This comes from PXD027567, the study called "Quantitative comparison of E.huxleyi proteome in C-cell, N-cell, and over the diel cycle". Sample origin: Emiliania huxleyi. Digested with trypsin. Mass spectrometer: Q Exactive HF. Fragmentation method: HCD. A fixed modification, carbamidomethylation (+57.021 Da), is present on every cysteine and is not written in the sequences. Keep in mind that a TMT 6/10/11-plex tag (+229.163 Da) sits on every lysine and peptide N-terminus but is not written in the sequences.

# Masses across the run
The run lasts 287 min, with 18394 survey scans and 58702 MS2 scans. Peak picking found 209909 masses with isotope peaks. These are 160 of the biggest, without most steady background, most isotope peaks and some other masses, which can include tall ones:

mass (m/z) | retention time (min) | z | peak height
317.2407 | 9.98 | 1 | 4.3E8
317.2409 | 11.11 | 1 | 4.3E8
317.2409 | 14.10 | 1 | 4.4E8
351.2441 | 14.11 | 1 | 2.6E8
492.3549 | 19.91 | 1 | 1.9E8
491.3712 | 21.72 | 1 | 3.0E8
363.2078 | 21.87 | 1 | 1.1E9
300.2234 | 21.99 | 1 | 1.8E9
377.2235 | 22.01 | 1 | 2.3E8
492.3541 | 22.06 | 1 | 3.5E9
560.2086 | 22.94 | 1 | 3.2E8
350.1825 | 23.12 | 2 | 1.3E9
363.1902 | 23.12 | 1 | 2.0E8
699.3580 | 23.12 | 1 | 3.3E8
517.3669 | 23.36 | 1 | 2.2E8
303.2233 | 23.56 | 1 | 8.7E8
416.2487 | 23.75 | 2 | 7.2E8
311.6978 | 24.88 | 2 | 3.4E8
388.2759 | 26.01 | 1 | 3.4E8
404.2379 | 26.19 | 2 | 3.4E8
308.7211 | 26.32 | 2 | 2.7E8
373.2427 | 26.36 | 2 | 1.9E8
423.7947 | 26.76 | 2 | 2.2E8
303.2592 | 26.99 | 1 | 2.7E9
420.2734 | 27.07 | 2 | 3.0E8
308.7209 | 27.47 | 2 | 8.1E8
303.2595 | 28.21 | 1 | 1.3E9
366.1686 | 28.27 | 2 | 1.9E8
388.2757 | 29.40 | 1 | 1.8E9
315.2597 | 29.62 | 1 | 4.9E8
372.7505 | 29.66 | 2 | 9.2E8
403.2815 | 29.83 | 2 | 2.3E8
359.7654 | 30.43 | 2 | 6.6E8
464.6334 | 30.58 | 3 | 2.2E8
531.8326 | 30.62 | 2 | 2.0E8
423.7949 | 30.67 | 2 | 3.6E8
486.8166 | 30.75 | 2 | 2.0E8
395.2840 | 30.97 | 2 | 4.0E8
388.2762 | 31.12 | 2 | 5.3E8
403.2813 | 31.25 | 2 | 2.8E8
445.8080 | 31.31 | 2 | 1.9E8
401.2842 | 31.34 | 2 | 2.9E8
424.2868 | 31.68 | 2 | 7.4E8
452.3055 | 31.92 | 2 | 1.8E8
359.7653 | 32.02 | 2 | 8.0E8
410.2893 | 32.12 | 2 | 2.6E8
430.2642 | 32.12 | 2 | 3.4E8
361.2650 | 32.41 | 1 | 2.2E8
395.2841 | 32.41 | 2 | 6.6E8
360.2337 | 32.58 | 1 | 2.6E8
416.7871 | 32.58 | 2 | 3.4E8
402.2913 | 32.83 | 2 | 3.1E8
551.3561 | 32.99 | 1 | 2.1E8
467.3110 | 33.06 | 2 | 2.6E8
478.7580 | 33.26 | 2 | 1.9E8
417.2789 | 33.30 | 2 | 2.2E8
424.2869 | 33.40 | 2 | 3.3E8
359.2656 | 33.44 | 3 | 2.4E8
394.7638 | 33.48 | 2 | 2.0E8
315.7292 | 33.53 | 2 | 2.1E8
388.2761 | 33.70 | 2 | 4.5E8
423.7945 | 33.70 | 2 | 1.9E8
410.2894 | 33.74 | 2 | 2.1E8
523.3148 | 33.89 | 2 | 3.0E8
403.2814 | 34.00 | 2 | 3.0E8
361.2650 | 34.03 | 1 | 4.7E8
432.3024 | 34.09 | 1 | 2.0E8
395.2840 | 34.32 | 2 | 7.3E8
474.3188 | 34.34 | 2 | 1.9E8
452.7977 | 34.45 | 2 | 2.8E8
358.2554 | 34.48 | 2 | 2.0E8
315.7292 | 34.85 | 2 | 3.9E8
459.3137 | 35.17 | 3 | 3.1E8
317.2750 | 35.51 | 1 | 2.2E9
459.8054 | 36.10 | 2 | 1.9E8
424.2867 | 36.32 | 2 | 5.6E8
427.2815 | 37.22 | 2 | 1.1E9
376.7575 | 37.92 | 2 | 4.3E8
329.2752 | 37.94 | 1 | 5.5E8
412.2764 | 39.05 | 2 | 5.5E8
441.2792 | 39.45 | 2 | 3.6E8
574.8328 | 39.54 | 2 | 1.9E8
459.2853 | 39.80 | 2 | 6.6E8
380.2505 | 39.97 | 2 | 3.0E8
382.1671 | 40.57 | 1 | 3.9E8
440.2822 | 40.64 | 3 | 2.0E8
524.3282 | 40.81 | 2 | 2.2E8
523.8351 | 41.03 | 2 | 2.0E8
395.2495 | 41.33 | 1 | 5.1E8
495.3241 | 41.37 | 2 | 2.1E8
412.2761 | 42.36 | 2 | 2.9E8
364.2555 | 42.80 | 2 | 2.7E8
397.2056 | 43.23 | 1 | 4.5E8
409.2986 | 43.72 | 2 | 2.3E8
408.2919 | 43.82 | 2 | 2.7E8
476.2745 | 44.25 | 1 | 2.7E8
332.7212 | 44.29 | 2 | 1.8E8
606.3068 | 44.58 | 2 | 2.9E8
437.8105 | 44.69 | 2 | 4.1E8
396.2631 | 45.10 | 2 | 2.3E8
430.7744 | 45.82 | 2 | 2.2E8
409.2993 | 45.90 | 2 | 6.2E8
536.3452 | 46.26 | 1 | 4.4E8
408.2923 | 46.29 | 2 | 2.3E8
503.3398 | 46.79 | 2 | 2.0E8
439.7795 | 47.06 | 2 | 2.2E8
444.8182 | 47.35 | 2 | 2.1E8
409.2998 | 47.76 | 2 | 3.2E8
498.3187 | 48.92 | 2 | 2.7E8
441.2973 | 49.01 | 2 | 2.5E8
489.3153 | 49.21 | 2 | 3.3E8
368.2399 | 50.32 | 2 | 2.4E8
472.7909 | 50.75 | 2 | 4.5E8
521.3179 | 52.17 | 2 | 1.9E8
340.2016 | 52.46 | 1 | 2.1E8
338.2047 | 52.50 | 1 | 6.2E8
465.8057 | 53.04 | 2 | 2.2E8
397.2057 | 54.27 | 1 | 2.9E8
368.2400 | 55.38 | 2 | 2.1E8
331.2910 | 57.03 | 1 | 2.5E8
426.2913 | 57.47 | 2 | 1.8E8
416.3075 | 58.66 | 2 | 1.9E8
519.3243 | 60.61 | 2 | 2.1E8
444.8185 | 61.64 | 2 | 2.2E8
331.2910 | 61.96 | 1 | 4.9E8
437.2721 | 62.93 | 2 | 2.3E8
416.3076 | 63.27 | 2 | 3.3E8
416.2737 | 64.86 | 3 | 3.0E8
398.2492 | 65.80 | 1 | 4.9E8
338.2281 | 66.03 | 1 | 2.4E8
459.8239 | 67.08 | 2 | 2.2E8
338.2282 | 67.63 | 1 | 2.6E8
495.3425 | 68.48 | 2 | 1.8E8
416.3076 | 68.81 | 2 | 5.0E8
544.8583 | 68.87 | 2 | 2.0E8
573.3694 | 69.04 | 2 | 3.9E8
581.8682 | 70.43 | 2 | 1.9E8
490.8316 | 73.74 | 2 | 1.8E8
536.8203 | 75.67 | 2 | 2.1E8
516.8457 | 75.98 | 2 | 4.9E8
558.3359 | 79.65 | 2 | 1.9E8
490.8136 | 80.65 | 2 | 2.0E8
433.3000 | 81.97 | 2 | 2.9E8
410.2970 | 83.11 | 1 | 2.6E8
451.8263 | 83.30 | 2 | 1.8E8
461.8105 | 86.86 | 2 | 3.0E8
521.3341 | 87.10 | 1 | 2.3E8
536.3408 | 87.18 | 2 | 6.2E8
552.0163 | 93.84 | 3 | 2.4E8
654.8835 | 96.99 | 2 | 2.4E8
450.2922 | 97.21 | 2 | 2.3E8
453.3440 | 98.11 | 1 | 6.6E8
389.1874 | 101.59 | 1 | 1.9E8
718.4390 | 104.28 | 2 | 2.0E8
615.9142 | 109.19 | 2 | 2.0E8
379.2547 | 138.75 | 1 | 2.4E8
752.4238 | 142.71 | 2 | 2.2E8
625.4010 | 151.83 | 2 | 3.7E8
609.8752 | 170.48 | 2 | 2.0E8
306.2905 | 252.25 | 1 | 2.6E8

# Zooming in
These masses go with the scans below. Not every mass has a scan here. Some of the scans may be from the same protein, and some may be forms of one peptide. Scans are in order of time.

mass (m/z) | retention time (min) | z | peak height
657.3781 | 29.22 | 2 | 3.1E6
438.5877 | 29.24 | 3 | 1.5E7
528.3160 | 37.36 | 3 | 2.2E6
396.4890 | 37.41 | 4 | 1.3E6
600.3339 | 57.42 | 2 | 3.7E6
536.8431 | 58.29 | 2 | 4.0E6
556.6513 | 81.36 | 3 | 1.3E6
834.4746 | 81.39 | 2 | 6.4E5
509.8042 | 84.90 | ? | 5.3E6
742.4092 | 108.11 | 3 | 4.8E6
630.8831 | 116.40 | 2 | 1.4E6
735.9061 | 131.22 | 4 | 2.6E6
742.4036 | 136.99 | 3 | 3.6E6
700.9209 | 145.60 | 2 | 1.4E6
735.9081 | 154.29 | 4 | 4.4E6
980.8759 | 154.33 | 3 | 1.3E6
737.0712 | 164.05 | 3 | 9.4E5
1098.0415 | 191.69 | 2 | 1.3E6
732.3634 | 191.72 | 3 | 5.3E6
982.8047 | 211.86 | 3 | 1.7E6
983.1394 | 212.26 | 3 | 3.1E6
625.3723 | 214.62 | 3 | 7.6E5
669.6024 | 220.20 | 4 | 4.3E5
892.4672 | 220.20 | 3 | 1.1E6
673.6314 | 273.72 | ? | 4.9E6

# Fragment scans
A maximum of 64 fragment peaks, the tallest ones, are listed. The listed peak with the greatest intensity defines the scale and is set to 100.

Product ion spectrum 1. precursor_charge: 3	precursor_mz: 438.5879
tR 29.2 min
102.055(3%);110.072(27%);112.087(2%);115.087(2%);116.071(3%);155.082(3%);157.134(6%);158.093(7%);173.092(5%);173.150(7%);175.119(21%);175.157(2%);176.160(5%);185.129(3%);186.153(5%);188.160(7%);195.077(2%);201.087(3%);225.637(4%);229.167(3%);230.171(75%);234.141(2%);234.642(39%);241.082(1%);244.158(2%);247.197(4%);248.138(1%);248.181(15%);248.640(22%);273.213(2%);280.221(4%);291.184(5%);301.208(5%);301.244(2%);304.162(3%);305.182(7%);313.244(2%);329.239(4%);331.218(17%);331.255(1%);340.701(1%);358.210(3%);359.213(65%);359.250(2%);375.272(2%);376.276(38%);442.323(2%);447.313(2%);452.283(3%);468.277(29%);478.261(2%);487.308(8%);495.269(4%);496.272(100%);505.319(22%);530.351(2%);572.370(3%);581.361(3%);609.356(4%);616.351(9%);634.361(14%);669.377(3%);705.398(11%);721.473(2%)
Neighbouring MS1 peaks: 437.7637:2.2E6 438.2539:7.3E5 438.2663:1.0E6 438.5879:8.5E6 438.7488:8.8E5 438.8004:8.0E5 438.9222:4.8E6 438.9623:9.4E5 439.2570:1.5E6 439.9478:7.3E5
Matched peaks: 102.055 [Imm-E], 110.072 [Imm-H], 157.134 [internal LA-CO], 173.092 [internal AE-CO], 185.129 [internal LA], 201.087 [internal AE], 230.171 [whole tag], 244.158 [y2-H2O^2], 248.640 [b2^2], 305.182 [b3^2], 331.218 [a1], 340.701 [b4^2], 359.213 [b1], 359.250 [y1-NH3], 376.276 [y1], 468.277 [a2], 478.261 [b2-H2O], 487.308 [y2-H2O], 496.272 [b2], 505.319 [y2], 581.361 [a3], 609.356 [b3], 616.351 [y3-H2O], 634.361 [y3], 705.398 [y4]
ID: EHLAEEK, probability 99%

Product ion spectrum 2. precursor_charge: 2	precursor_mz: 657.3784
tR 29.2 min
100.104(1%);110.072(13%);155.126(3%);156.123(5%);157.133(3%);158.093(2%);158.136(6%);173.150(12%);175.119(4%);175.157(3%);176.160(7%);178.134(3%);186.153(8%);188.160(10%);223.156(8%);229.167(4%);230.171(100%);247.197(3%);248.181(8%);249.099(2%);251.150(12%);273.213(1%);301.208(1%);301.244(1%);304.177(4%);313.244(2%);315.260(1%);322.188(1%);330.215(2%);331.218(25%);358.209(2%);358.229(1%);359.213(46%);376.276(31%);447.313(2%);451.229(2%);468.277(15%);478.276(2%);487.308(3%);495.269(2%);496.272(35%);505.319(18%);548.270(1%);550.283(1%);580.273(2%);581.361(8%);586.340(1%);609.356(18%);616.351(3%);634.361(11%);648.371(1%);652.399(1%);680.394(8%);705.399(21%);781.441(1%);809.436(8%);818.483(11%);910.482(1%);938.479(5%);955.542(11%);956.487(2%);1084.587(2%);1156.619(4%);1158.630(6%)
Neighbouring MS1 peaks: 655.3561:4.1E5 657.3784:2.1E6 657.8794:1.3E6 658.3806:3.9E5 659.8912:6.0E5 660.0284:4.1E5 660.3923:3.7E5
Same neutral mass as scan 1, in a different charge state and at about the same time. Recurring here: that scan's b1, b2, b3, y1, y2, y3 and y4.
Matched peaks: 110.072 [Imm-H], 223.156 [internal HL-CO], 230.171 [whole tag], 251.150 [internal HL], 322.188 [internal HLA], 331.218 [a1], 359.213 [b1], 376.276 [y1], 451.229 [internal HLAE], 468.277 [a2], 478.276 [y6^2], 487.308 [y2-H2O], 496.272 [b2], 505.319 [y2], 581.361 [a3], 609.356 [b3], 616.351 [y3-H2O], 634.361 [y3], 648.371 [precursor-H2O^2], 652.399 [a4], 680.394 [b4], 705.399 [y4], 781.441 [a5], 809.436 [b5], 818.483 [y5], 910.482 [a6], 938.479 [b6], 955.542 [y6]
ID: EHLAEEK, probability 99%

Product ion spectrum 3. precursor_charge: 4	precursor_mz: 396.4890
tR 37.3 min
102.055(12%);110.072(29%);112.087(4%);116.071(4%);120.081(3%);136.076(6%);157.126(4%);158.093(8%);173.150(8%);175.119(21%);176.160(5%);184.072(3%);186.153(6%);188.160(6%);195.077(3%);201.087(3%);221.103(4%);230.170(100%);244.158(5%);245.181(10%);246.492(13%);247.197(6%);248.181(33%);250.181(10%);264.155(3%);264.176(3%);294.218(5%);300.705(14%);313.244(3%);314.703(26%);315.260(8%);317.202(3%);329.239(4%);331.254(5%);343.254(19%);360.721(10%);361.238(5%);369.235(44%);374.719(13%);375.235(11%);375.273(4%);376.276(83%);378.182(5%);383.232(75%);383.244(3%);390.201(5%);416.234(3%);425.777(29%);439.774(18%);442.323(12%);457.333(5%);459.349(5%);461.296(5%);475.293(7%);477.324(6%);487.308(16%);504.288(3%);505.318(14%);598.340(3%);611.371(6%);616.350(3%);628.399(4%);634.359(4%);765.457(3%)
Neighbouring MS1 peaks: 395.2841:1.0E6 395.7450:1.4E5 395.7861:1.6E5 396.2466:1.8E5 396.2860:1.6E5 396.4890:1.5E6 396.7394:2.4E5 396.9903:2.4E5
Relative to scan 2, this peptide measures about 269.18 Da heavier. Shared peaks include that scan's y1, y2 and y3. Shifted by that mass: scan 2's b1 to 628.399 (b3 here), b2 to 765.457 (b4 here).
Matched peaks: 102.055 [Imm-E], 110.072 [Imm-H], 112.087 [Imm-R-NH3], 201.087 [internal AE], 230.170 [whole tag], 244.158 [y2-H2O^2], 250.181 [b2^2], 314.703 [b3^2], 315.260 [a1], 343.254 [b1], 374.719 [b4-NH3^2], 376.276 [y1], 383.232 [b4^2], 439.774 [b5^2], 475.293 [b6^2], 487.308 [y2-H2O], 505.318 [y2], 611.371 [b3-NH3], 616.350 [y3-H2O], 628.399 [b3], 634.359 [y3], 765.457 [b4]
ID: IREHLAEEK, probability 99%

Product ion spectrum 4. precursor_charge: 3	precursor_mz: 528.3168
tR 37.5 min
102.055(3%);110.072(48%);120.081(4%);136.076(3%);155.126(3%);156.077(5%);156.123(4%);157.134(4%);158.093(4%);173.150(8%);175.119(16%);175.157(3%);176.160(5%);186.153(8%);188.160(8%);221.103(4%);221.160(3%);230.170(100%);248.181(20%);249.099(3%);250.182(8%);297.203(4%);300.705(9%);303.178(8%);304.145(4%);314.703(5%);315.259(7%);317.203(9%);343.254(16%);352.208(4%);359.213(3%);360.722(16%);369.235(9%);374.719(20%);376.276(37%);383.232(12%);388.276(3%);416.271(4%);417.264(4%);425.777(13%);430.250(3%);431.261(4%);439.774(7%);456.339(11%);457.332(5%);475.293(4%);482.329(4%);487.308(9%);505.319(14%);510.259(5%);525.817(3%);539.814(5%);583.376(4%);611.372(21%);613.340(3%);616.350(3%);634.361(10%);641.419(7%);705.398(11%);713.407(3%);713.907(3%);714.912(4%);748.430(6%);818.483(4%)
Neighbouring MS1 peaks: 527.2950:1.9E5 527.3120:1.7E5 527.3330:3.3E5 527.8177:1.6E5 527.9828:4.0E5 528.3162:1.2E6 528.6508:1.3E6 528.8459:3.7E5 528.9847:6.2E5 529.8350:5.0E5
The same neutral mass as scan 3, at another charge and at about the same time. Recurring here: scan 3's b2^2, b3^2, b4^2, b5^2, b6^2, y1, y2 and y3.
Matched peaks: 102.055 [Imm-E], 110.072 [Imm-H], 230.170 [whole tag], 250.182 [b2^2], 314.703 [b3^2], 315.259 [a1], 343.254 [b1], 374.719 [b4-NH3^2], 376.276 [y1], 383.232 [b4^2], 431.261 [b5-NH3^2], 439.774 [b5^2], 475.293 [b6^2], 482.329 [b2-NH3], 487.308 [y2-H2O], 505.319 [y2], 539.814 [b7^2], 611.372 [b3-NH3], 616.350 [y3-H2O], 634.361 [y3], 705.398 [y4], 748.430 [b4-NH3], 818.483 [y5]
ID: IREHLAEEK, probability 99%

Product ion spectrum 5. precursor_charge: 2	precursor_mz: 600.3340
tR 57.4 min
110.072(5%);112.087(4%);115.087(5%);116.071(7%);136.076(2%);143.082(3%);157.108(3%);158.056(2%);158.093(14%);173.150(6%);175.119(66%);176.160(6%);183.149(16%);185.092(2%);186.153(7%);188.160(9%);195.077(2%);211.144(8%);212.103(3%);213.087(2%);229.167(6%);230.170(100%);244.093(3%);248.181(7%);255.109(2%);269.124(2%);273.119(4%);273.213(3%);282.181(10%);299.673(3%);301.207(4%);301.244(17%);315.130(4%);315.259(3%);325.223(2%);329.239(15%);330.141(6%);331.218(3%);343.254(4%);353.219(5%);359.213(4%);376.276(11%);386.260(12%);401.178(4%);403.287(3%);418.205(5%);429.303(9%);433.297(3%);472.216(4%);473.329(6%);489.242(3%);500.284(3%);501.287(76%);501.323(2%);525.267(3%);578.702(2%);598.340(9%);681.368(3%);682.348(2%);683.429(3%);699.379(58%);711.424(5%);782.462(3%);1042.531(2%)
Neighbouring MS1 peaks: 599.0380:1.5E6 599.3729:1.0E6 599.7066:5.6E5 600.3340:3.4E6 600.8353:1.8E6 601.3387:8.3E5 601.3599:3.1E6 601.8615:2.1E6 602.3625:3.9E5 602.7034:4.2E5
Matched peaks: 112.087 [Imm-R-NH3], 115.087 [internal AA-CO], 143.082 [internal AA], 157.108 [y1-H2O], 158.093 [y1-NH3], 175.119 [y1], 183.149 [internal PI-CO], 185.092 [internal DP-CO], 211.144 [internal PI], 213.087 [internal DP], 230.170 [whole tag], 244.093 [internal AGD], 273.119 [y2-NH3], 282.181 [internal PIA], 301.244 [a1], 315.130 [internal AAGD], 329.239 [b1], 330.141 [y3-NH3], 353.219 [internal PIAA], 386.260 [b2], 401.178 [y4-NH3], 418.205 [y4], 472.216 [y5-NH3], 489.242 [y5], 501.287 [b3], 525.267 [internal PIAAGD], 598.340 [b4], 681.368 [y7-H2O], 682.348 [y7-NH3], 683.429 [a5], 699.379 [y7], 711.424 [b5], 782.462 [b6]
ID: VGDPIAAGDR, probability 99%

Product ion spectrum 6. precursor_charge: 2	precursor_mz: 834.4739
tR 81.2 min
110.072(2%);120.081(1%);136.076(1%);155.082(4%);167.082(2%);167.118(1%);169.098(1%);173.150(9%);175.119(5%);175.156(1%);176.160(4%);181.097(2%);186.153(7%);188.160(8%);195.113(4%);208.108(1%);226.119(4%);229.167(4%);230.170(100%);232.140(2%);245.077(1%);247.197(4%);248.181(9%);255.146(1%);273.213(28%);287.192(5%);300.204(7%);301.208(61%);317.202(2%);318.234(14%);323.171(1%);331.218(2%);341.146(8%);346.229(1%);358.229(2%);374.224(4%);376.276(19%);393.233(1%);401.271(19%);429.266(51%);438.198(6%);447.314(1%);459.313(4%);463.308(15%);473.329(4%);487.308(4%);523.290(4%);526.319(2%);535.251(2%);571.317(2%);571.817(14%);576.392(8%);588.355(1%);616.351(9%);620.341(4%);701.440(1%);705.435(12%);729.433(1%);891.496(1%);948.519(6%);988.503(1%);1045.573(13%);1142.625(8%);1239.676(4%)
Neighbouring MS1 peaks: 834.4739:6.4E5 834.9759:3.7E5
Matched peaks: 155.082 [internal PG], 167.118 [internal PP-CO], 195.113 [internal PP], 226.119 [internal QP], 230.170 [whole tag], 245.077 [internal DE], 273.213 [a1], 301.208 [b1], 323.171 [internal QPP], 341.146 [internal PGAD], 376.276 [y1], 401.271 [a2], 429.266 [b2], 438.198 [internal PPGAD], 463.308 [y2], 523.290 [y8^2], 526.319 [b3], 535.251 [internal PPPGAD], 571.817 [y9^2], 576.392 [y3], 620.341 [y10^2], 705.435 [y4], 891.496 [y6], 948.519 [y7], 1045.573 [y8], 1142.625 [y9], 1239.676 [y10]
ID: AQPPPGADELSK, probability 99%

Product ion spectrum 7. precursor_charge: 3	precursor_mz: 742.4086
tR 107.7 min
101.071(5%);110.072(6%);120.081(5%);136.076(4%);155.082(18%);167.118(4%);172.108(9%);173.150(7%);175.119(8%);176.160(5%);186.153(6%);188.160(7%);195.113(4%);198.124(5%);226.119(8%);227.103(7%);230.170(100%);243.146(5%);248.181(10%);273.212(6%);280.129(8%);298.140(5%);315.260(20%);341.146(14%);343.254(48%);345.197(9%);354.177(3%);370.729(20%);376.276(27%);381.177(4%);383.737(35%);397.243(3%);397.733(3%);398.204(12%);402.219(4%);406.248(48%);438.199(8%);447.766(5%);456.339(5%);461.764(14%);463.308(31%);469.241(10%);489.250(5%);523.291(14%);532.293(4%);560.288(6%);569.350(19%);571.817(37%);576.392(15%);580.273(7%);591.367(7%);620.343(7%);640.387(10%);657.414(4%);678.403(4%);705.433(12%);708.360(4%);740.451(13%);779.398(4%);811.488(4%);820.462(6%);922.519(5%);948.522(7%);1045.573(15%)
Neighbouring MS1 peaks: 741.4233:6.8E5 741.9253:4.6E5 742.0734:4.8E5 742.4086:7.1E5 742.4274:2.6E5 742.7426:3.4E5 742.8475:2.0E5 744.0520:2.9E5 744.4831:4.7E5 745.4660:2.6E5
Against scan 6, the neutral mass is about 557.27 Da heavier. The peaks in common include that scan's y2, y3, y4, y7, y8, y8^2, y9^2 and y10^2.
Matched peaks: 101.071 [Imm-Q], 226.119 [internal PGA], 230.170 [whole tag], 280.129 [internal PEA-H2O], 298.140 [internal PEA], 315.260 [a1], 341.146 [internal PGAD], 343.254 [b1], 376.276 [y1], 402.219 [y5-NH3^2], 438.199 [internal PPGAD], 463.308 [y2], 523.291 [y8^2], 569.350 [b3], 571.817 [y9^2], 576.392 [y3], 620.343 [y10^2], 640.387 [b4], 705.433 [y4], 820.462 [y5], 922.519 [b7-CH4SO], 948.522 [y7], 1045.573 [y8]
ID: IPEAM[Oxidation]AQPPPGADELSK, probability 90%

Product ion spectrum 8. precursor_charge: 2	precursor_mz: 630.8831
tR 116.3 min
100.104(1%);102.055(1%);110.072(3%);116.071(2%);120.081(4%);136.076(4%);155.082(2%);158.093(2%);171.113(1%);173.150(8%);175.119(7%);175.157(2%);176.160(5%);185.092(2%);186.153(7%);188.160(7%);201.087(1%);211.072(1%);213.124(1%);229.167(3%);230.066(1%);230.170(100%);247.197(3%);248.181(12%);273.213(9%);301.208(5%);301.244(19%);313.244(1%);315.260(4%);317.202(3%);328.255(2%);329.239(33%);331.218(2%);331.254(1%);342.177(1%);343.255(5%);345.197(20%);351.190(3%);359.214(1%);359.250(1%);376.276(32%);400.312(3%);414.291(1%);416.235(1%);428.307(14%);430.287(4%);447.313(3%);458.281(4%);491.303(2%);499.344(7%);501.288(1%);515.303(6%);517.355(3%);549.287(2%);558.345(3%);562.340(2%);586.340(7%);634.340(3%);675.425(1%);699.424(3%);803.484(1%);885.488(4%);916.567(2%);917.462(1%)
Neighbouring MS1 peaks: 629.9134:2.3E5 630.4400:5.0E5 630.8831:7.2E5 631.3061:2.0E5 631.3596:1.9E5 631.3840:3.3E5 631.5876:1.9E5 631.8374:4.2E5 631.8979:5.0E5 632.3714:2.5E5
Matched peaks: 230.170 [whole tag], 317.202 [a1], 345.197 [b1], 359.250 [y1-NH3], 376.276 [y1], 430.287 [a2], 458.281 [b2], 491.303 [y2], 515.303 [b3], 558.345 [a4], 562.340 [y3], 586.340 [b4], 675.425 [y4], 699.424 [b5], 803.484 [y6], 885.488 [b7], 916.567 [y7]
ID: DLGALADK, probability 99%

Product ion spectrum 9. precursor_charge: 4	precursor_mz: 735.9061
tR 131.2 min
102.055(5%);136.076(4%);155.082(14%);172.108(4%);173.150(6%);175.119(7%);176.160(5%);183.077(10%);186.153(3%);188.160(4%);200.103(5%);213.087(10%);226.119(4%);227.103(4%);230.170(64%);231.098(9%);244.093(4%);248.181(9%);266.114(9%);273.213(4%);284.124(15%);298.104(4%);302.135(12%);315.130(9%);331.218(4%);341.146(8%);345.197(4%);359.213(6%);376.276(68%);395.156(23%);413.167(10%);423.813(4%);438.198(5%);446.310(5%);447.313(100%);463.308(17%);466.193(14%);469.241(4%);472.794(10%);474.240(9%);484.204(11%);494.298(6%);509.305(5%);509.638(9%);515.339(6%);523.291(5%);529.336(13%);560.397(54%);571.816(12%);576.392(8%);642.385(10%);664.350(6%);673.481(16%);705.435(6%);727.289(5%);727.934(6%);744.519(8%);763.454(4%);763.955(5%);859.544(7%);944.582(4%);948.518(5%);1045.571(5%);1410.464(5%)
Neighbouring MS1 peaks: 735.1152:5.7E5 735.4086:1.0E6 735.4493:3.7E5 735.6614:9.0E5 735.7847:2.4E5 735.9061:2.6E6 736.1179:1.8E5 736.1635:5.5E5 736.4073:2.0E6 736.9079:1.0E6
Matched peaks: 102.055 [Imm-E], 226.119 [internal PGA], 230.170 [whole tag], 244.093 [internal GAD], 331.218 [a1], 341.146 [internal PGAD], 359.213 [b1], 376.276 [y1], 438.198 [internal PPGAD], 463.308 [y2], 472.794 [b4^2], 474.240 [b2], 523.291 [y8^2], 529.336 [b5^2], 571.816 [y9^2], 576.392 [y3], 642.385 [b7^2], 705.435 [y4], 944.582 [b4], 948.518 [y7], 1045.571 [y8]
ID: EDLKIPEAM[Oxidation]AQPPPGADELSK picked at isotope +1, probability 90%

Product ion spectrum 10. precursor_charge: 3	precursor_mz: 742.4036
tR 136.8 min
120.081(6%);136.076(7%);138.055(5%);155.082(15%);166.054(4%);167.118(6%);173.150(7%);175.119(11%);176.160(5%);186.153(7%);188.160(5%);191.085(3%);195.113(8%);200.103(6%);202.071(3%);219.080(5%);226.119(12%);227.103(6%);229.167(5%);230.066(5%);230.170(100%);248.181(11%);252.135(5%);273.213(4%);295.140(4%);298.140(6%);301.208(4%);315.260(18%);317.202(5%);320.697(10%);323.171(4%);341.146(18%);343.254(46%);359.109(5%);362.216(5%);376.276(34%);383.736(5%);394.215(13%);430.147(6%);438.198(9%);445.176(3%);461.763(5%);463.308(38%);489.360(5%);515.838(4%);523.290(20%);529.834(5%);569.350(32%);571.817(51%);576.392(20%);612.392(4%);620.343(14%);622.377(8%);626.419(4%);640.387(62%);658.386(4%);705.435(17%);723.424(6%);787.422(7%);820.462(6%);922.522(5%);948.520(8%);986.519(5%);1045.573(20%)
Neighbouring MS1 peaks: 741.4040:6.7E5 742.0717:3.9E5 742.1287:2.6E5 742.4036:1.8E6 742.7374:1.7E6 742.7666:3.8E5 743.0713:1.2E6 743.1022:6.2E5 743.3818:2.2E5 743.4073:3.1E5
The same precursor as scan 7, but 29 min later. Recurring here: scan 7's y3, y4, y5, y7, y8, y8^2, y9^2 and y10^2.
Matched peaks: 155.082 [internal PG], 167.118 [internal PP-CO], 191.085 [internal AM[Oxidation]-CO], 195.113 [internal PP], 200.103 [internal AQ], 219.080 [internal AM[Oxidation]], 226.119 [internal QP], 227.103 [internal PE], 230.170 [whole tag], 252.135 [internal PPG], 298.140 [internal PEA], 315.260 [a1], 323.171 [internal QPP], 341.146 [internal PGAD], 343.254 [b1], 376.276 [y1], 438.198 [internal PPGAD], 445.176 [internal PEAM[Oxidation]], 463.308 [y2], 523.290 [y8^2], 569.350 [b3], 571.817 [y9^2], 576.392 [y3], 612.392 [a4], 620.343 [y10^2], 622.377 [b4-H2O], 640.387 [b4], 705.435 [y4], 723.424 [b5-CH4SO], 787.422 [b5], 820.462 [y5], 922.522 [b7-CH4SO], 948.520 [y7], 986.519 [b7], 1045.573 [y8]
ID: IPEAM[Oxidation]AQPPPGADELSK, probability 99%

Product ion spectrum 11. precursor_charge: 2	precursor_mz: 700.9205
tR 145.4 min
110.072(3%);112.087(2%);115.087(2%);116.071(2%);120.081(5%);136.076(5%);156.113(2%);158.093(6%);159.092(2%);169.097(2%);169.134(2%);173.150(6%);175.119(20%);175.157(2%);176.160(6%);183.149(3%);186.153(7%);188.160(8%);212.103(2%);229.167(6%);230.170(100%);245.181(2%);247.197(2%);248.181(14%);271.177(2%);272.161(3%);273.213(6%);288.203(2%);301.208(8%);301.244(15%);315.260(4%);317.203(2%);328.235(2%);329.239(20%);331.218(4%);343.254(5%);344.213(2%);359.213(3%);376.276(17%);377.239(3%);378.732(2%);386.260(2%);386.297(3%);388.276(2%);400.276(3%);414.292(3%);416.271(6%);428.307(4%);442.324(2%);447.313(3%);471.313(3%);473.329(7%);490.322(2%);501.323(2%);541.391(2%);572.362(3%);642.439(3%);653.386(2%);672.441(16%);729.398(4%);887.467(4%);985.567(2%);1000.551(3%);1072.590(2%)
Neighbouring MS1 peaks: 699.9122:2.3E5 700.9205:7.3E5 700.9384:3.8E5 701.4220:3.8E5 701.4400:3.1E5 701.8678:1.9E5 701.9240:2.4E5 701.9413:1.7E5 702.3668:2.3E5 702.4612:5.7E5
Matched peaks: 112.087 [Imm-R-NH3], 158.093 [y1-NH3], 175.119 [y1], 230.170 [whole tag], 271.177 [y2-NH3], 272.161 [internal TGL], 288.203 [y2], 301.244 [a1], 329.239 [b1], 388.276 [a2], 416.271 [b2], 672.441 [y6], 729.398 [b5], 887.467 [b7], 985.567 [y9], 1000.551 [b8], 1072.590 [y10]
ID: VSPTDTGLLLR, probability 99%

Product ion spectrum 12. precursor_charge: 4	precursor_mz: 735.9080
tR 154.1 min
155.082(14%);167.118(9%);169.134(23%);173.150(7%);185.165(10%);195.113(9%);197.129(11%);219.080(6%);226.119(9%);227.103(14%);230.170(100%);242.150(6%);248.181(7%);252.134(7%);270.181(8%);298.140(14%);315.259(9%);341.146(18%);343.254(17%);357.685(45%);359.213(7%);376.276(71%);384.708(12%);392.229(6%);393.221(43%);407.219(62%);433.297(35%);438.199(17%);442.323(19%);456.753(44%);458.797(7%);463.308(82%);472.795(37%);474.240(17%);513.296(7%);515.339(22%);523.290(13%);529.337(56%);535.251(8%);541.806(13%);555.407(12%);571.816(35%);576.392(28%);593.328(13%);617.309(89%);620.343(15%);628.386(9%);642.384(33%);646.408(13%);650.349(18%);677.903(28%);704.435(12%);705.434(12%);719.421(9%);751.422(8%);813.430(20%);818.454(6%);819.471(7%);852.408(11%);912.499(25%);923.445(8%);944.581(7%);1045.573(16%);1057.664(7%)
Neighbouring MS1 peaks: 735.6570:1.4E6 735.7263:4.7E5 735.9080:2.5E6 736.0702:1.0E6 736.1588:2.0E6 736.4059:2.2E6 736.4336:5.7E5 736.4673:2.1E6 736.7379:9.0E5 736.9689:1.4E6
Matched peaks: 226.119 [internal PGA], 230.170 [whole tag], 252.134 [internal PPG], 298.140 [internal PEA], 341.146 [internal PGAD], 359.213 [b1], 376.276 [y1], 438.199 [internal PPGAD], 463.308 [y2], 472.795 [b4^2], 474.240 [b2], 523.290 [y8^2], 529.337 [b5^2], 535.251 [internal PPPGAD], 571.816 [y9^2], 576.392 [y3], 620.343 [y10^2], 642.384 [b7^2], 677.903 [b8^2], 705.434 [y4], 751.422 [b9^2], 944.581 [b4], 1045.573 [y8], 1057.664 [b5]
ID: EDLKIPEAM[Oxidation]AQPPPGADELSK picked at isotope +1, probability 99%

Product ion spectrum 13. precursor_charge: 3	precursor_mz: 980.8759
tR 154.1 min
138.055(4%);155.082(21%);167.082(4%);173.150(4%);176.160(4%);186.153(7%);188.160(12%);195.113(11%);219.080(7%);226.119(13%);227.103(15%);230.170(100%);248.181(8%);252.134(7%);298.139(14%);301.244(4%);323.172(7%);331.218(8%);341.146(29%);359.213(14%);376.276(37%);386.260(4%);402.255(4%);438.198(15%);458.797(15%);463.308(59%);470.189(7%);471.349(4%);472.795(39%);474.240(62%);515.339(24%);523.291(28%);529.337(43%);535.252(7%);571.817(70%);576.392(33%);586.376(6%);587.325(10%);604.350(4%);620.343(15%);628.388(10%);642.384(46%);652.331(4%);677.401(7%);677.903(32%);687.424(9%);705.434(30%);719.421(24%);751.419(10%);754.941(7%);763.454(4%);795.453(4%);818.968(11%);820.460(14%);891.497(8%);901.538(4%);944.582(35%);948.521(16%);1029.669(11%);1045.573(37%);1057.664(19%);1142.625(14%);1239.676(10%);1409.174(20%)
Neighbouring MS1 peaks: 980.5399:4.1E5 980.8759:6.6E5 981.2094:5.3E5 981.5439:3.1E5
Matched peaks: 155.082 [internal PG], 195.113 [internal PP], 219.080 [internal AM[Oxidation]], 226.119 [internal QP], 227.103 [internal PE], 230.170 [whole tag], 252.134 [internal PPG], 298.139 [internal PEA], 323.172 [internal QPP], 331.218 [a1], 341.146 [internal PGAD], 359.213 [b1], 376.276 [y1], 438.198 [internal PPGAD], 463.308 [y2], 470.189 [internal PGADE], 471.349 [internal LK], 472.795 [b4^2], 474.240 [b2], 523.291 [y8^2], 529.337 [b5^2], 535.252 [internal PPPGAD], 571.817 [y9^2], 576.392 [y3], 586.376 [internal DLK], 587.325 [b3], 620.343 [y10^2], 642.384 [b7^2], 677.903 [b8^2], 687.424 [y4-H2O], 705.434 [y4], 751.419 [b9^2], 820.460 [y5], 891.497 [y6], 944.582 [b4], 948.521 [y7], 1029.669 [a5], 1045.573 [y8], 1057.664 [b5], 1142.625 [y9], 1239.676 [y10]
ID: EDLKIPEAM[Oxidation]AQPPPGADELSK picked at isotope +1, probability 99%

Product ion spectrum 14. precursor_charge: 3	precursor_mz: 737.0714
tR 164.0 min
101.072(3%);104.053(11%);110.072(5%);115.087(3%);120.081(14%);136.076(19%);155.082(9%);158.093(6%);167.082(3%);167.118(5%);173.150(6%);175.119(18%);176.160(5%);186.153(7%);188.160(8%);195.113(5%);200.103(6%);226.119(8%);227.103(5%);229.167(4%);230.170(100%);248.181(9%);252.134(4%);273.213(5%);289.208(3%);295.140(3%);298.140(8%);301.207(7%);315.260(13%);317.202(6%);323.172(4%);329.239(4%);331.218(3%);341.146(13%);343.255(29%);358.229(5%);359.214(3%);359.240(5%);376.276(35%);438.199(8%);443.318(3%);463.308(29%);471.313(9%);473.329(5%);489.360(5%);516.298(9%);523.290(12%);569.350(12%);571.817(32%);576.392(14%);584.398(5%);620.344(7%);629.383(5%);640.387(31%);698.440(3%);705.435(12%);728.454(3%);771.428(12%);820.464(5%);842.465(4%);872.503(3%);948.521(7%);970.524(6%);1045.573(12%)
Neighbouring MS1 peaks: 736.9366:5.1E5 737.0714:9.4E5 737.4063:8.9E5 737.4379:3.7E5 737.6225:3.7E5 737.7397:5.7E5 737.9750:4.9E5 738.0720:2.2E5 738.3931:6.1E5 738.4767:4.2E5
Compared with scan 10, the neutral mass is about 16.00 Da lighter. Recurring here: that scan's y3, y4, y5, y7, y8, y8^2, y9^2 and y10^2. Moved by the same mass: scan 10's b5 to 771.428, b7 to 970.524.
Matched peaks: 101.072 [Imm-Q], 104.053 [Imm-M], 155.082 [internal PG], 167.118 [internal PP-CO], 195.113 [internal PP], 200.103 [internal AQ], 226.119 [internal QP], 227.103 [internal PE], 230.170 [whole tag], 252.134 [internal PPG], 298.140 [internal PEA], 315.260 [a1], 323.172 [internal QPP], 341.146 [internal PGAD], 343.255 [b1], 376.276 [y1], 438.199 [internal PPGAD], 463.308 [y2], 523.290 [y8^2], 569.350 [b3], 571.817 [y9^2], 576.392 [y3], 620.344 [y10^2], 640.387 [b4], 705.435 [y4], 771.428 [b5], 820.464 [y5], 842.465 [b6], 948.521 [y7], 970.524 [b7], 1045.573 [y8]
ID: IPEAMAQPPPGADELSK, probability 99%
Further peaks fit a co-eluting peptide: SAQLVSGLEALR (2+), giving 175.119 [y1], 359.240 [y3], 516.298 [b3], 629.383 [b4], 728.454 [b5], 872.503 [b7]

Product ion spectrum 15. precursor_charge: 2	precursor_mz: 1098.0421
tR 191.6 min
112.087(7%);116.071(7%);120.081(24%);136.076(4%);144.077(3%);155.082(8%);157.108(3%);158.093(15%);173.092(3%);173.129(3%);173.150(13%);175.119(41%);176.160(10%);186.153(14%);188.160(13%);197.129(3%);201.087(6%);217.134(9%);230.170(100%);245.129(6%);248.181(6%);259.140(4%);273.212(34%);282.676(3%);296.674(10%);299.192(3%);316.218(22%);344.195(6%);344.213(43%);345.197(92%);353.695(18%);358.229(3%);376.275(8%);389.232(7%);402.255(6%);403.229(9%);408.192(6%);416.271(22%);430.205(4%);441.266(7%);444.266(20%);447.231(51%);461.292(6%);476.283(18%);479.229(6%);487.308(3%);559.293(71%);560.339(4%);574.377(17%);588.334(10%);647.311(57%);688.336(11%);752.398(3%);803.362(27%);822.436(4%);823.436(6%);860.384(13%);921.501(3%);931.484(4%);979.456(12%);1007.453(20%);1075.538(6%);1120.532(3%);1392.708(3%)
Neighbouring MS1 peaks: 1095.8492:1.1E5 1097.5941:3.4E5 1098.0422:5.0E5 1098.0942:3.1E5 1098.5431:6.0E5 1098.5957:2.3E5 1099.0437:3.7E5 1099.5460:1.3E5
Matched peaks: 112.087 [Imm-R-NH3], 120.081 [Imm-F], 157.108 [y1-H2O], 158.093 [y1-NH3], 173.092 [internal AE-CO], 175.119 [y1], 201.087 [internal AE], 230.170 [whole tag], 259.140 [y2-NH3], 345.197 [b1], 416.271 [a2], 430.205 [y4-NH3], 444.266 [b2], 447.231 [y4], 559.293 [b3], 647.311 [y6], 688.336 [b4], 803.362 [b5], 860.384 [b6], 979.456 [a7], 1007.453 [b7], 1075.538 [y10], 1120.532 [b8], 1392.708 [y13]
ID: DVDEDGFITVLDAEGNTR, probability 99%

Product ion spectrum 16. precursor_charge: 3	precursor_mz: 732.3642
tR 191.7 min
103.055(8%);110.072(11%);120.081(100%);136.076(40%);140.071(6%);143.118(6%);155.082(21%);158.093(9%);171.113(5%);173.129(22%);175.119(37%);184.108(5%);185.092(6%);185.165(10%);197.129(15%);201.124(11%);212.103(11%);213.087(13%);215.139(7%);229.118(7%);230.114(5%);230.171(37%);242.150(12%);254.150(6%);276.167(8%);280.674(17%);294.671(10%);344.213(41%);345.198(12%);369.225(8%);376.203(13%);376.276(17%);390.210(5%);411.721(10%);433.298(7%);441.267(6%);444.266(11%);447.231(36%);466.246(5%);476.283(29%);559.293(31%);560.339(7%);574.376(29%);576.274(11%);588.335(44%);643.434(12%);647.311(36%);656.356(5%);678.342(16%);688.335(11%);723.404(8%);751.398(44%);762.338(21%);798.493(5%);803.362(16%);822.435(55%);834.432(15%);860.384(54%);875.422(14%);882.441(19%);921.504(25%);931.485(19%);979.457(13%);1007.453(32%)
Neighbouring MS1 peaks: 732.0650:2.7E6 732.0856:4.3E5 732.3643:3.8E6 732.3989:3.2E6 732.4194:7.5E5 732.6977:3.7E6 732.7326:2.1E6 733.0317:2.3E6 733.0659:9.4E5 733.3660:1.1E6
The same neutral mass as scan 15, in a different charge state and at about the same time. Recurring here: that scan's b3, b4, b5, b6, b7, y1, y4 and y6.
Matched peaks: 120.081 [Imm-F], 158.093 [y1-NH3], 175.119 [y1], 230.171 [whole tag], 276.167 [y2], 345.198 [b1], 390.210 [y3], 444.266 [b2], 447.231 [y4], 559.293 [b3], 576.274 [y5], 647.311 [y6], 688.335 [b4], 762.338 [y7], 803.362 [b5], 860.384 [b6], 875.422 [y8], 979.457 [a7], 1007.453 [b7]
ID: DVDEDGFITVLDAEGNTR, probability 99%

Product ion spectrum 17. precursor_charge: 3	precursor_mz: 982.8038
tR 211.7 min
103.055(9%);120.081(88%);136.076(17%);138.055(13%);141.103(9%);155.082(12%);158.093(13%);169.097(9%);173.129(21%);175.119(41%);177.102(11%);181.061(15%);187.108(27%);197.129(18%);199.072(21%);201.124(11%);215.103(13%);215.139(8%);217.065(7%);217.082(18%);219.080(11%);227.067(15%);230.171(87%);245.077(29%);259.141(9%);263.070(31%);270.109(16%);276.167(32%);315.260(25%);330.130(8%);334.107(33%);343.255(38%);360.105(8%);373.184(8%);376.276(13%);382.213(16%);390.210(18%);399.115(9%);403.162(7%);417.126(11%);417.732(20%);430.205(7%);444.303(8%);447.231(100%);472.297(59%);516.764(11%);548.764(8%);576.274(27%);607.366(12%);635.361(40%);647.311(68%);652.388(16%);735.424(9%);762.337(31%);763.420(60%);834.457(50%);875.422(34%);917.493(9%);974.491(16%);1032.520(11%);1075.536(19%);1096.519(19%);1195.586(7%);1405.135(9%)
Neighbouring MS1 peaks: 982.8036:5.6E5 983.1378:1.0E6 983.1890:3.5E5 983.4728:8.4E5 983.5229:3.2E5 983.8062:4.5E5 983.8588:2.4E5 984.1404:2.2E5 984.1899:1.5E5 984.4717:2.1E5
Compared with scan 16, this peptide measures about 751.32 Da heavier. Shared peaks include that scan's y1, y2, y3, y4, y5, y6, y7 and y8. Moved by the same mass: that scan's b1 to 1096.519 (b7 here), b2 to 1195.586 (b8 here).
Matched peaks: 120.081 [Imm-F], 136.076 [Imm-Y], 158.093 [y1-NH3], 173.129 [internal TV-CO], 175.119 [y1], 187.108 [internal DV-CO], 197.129 [internal IT-H2O], 201.124 [internal TV], 215.103 [internal DV], 215.139 [internal IT], 217.082 [internal DE-CO], 219.080 [internal AM[Oxidation]], 227.067 [internal DE-H2O], 230.171 [whole tag], 245.077 [internal DE], 259.141 [y2-NH3], 263.070 [internal M[Oxidation]D], 276.167 [y2], 315.260 [a1], 330.130 [internal DVD], 334.107 [internal AM[Oxidation]D], 343.255 [b1], 360.105 [internal DED], 373.184 [y3-NH3], 390.210 [y3], 417.126 [internal DEDG], 430.205 [y4-NH3], 444.303 [a2], 447.231 [y4], 472.297 [b2], 576.274 [y5], 607.366 [a3], 635.361 [b3], 647.311 [y6], 735.424 [a4], 762.337 [y7], 763.420 [b4], 834.457 [b5], 875.422 [y8], 917.493 [b6-CH4SO], 974.491 [y9], 1032.520 [b7-CH4SO], 1075.536 [y10], 1096.519 [b7], 1195.586 [b8]
ID: IEYQAM[Oxidation]DVDEDGFITVLDAEGNTR, probability 99%

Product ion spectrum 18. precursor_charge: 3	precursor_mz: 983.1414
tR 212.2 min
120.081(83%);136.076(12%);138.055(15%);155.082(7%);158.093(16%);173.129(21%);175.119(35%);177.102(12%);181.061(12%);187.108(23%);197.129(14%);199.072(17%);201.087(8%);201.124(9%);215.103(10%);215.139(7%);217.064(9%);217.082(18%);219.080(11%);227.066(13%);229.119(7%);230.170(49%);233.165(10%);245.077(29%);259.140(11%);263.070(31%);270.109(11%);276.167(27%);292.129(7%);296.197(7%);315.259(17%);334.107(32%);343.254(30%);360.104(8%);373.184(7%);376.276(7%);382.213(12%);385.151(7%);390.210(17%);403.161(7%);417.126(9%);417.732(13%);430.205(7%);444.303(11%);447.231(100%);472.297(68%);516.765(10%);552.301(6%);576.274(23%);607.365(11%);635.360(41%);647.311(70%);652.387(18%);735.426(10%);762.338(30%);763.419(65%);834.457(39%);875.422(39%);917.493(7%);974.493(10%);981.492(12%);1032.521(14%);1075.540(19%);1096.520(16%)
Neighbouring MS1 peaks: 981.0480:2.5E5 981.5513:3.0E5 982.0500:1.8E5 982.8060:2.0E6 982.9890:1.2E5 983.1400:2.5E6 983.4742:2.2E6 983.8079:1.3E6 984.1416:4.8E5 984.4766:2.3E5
Matched peaks: 120.081 [Imm-F], 136.076 [Imm-Y], 158.093 [y1-NH3], 173.129 [internal TV-CO], 175.119 [y1], 187.108 [internal DV-CO], 197.129 [internal IT-H2O], 201.087 [internal AE], 201.124 [internal TV], 215.103 [internal DV], 215.139 [internal IT], 217.082 [internal DE-CO], 219.080 [internal AM[Oxidation]], 227.066 [internal DE-H2O], 229.119 [internal LD], 230.170 [whole tag], 245.077 [internal DE], 259.140 [y2-NH3], 263.070 [internal M[Oxidation]D], 276.167 [y2], 292.129 [internal YQ], 315.259 [a1], 334.107 [internal AM[Oxidation]D], 343.254 [b1], 360.104 [internal DED], 373.184 [y3-NH3], 390.210 [y3], 417.126 [internal DEDG], 430.205 [y4-NH3], 444.303 [a2], 447.231 [y4], 472.297 [b2], 576.274 [y5], 607.365 [a3], 635.360 [b3], 647.311 [y6], 735.426 [a4], 762.338 [y7], 763.419 [b4], 834.457 [b5], 875.422 [y8], 917.493 [b6-CH4SO], 974.493 [y9], 981.492 [b6], 1032.521 [b7-CH4SO], 1075.540 [y10], 1096.520 [b7]
ID: IEYQAM[Oxidation]DVDEDGFITVLDAEGNTR picked at isotope +1, probability 99%

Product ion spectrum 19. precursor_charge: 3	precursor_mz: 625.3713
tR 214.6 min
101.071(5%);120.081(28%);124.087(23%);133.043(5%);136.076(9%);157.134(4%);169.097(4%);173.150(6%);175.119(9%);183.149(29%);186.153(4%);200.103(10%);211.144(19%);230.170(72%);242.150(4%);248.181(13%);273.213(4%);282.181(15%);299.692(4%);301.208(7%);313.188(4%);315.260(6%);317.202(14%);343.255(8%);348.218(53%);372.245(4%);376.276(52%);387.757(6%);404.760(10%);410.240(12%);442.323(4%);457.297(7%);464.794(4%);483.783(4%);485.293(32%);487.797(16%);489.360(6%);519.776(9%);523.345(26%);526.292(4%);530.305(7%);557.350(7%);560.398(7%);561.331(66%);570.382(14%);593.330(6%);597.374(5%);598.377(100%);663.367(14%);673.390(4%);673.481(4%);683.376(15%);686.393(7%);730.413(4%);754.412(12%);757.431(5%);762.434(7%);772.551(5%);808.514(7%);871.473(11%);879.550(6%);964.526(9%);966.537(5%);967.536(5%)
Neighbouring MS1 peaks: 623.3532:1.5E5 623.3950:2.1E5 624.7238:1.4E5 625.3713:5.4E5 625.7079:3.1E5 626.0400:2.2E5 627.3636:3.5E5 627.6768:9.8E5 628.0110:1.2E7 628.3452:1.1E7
Matched peaks: nothing assigned
ID: none found

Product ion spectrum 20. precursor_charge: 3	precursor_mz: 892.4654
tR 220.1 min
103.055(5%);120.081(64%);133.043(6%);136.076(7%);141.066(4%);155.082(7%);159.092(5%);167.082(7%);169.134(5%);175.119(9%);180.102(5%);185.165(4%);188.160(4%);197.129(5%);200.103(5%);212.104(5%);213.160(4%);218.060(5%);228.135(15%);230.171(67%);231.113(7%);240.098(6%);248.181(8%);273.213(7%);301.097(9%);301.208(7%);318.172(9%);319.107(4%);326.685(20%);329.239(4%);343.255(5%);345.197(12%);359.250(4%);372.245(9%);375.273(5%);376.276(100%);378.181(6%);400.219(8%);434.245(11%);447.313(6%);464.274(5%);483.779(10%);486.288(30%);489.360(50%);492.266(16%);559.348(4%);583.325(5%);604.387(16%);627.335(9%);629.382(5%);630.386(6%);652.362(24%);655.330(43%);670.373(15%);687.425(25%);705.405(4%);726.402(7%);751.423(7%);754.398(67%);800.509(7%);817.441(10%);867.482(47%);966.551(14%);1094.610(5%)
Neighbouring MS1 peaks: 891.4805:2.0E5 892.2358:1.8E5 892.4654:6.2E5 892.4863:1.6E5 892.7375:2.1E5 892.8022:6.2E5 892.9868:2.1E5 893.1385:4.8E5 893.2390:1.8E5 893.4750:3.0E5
Matched peaks: 120.081 [Imm-F], 133.043 [Imm-C(cam)], 136.076 [Imm-Y], 185.165 [internal VI-CO], 200.103 [internal QA], 213.160 [internal VI], 218.060 [internal CG], 228.135 [internal VQ], 230.171 [whole tag], 301.097 [internal CGT-H2O], 319.107 [internal CGT], 345.197 [b1], 359.250 [y1-NH3], 376.276 [y1], 464.274 [a2], 489.360 [y2], 492.266 [b2], 604.387 [y3], 627.335 [a3], 655.330 [b3], 687.425 [y4-CH4SO], 726.402 [a4], 751.423 [y4], 754.398 [b4], 800.509 [y5-CH4SO], 867.482 [b5], 966.551 [b6], 1094.610 [b7]
ID: DFYVIVQAACGTEQIM[Oxidation]DIK, probability 99%

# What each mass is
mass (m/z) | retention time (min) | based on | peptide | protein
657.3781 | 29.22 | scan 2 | EHLAEEK | Eukaryotic translation initiation factor 5A (R1DSV0)
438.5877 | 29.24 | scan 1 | EHLAEEK | Eukaryotic translation initiation factor 5A (R1DSV0)
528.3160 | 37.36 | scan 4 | IREHLAEEK | Eukaryotic translation initiation factor 5A (R1DSV0)
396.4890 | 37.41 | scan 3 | IREHLAEEK | Eukaryotic translation initiation factor 5A (R1DSV0)
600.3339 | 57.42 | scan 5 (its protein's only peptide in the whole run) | VGDPIAAGDR | Dihydrolipoamide acetyltransferase (R1FJS4) (rests on one peptide)
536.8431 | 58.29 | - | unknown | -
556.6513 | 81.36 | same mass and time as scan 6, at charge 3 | AQPPPGADELSK | Eukaryotic translation initiation factor 5A (R1DSV0)
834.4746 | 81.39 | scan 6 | AQPPPGADELSK | Eukaryotic translation initiation factor 5A (R1DSV0)
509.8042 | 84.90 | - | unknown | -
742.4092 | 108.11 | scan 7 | IPEAM[Oxidation]AQPPPGADELSK | Eukaryotic translation initiation factor 5A (R1DSV0)
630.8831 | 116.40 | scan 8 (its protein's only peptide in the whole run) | DLGALADK | Methyltransferase domain-containing protein (A0A7S3VXG4) (rests on one peptide)
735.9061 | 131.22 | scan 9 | EDLKIPEAM[Oxidation]AQPPPGADELSK picked at isotope +1 | Eukaryotic translation initiation factor 5A (R1DSV0)
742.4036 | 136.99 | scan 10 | IPEAM[Oxidation]AQPPPGADELSK | Eukaryotic translation initiation factor 5A (R1DSV0)
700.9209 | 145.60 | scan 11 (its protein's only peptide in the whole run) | VSPTDTGLLLR | Uncharacterized protein (A0A7S3TM75) (rests on one peptide)
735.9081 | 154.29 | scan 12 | EDLKIPEAM[Oxidation]AQPPPGADELSK picked at isotope +1 | Eukaryotic translation initiation factor 5A (R1DSV0)
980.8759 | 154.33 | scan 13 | EDLKIPEAM[Oxidation]AQPPPGADELSK picked at isotope +1 | Eukaryotic translation initiation factor 5A (R1DSV0)
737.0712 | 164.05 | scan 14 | IPEAMAQPPPGADELSK | Eukaryotic translation initiation factor 5A (R1DSV0)
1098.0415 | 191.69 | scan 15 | DVDEDGFITVLDAEGNTR | Eukaryotic translation initiation factor 5A (R1DSV0)
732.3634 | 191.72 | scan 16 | DVDEDGFITVLDAEGNTR | Eukaryotic translation initiation factor 5A (R1DSV0)
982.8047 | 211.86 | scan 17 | IEYQAM[Oxidation]DVDEDGFITVLDAEGNTR | Eukaryotic translation initiation factor 5A (R1DSV0)
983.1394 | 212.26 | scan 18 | IEYQAM[Oxidation]DVDEDGFITVLDAEGNTR picked at isotope +1 | Eukaryotic translation initiation factor 5A (R1DSV0)
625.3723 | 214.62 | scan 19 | unknown | -
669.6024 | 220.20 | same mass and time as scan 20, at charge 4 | DFYVIVQAACGTEQIM[Oxidation]DIK | Eukaryotic translation initiation factor 5A (R1DSV0)
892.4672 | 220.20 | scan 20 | DFYVIVQAACGTEQIM[Oxidation]DIK | Eukaryotic translation initiation factor 5A (R1DSV0)
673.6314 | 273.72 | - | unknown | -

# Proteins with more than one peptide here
- Scans 1, 2, 3, 4, 6, 7, 9, 10, 12, 13, 14, 15, 16, 17, 18 and 20: 8 peptides of Eukaryotic translation initiation factor 5A (EMIHUDRAFT_361748, R1DSV0). These scans cover residues 89-133 and 135-162 of its 166 residues.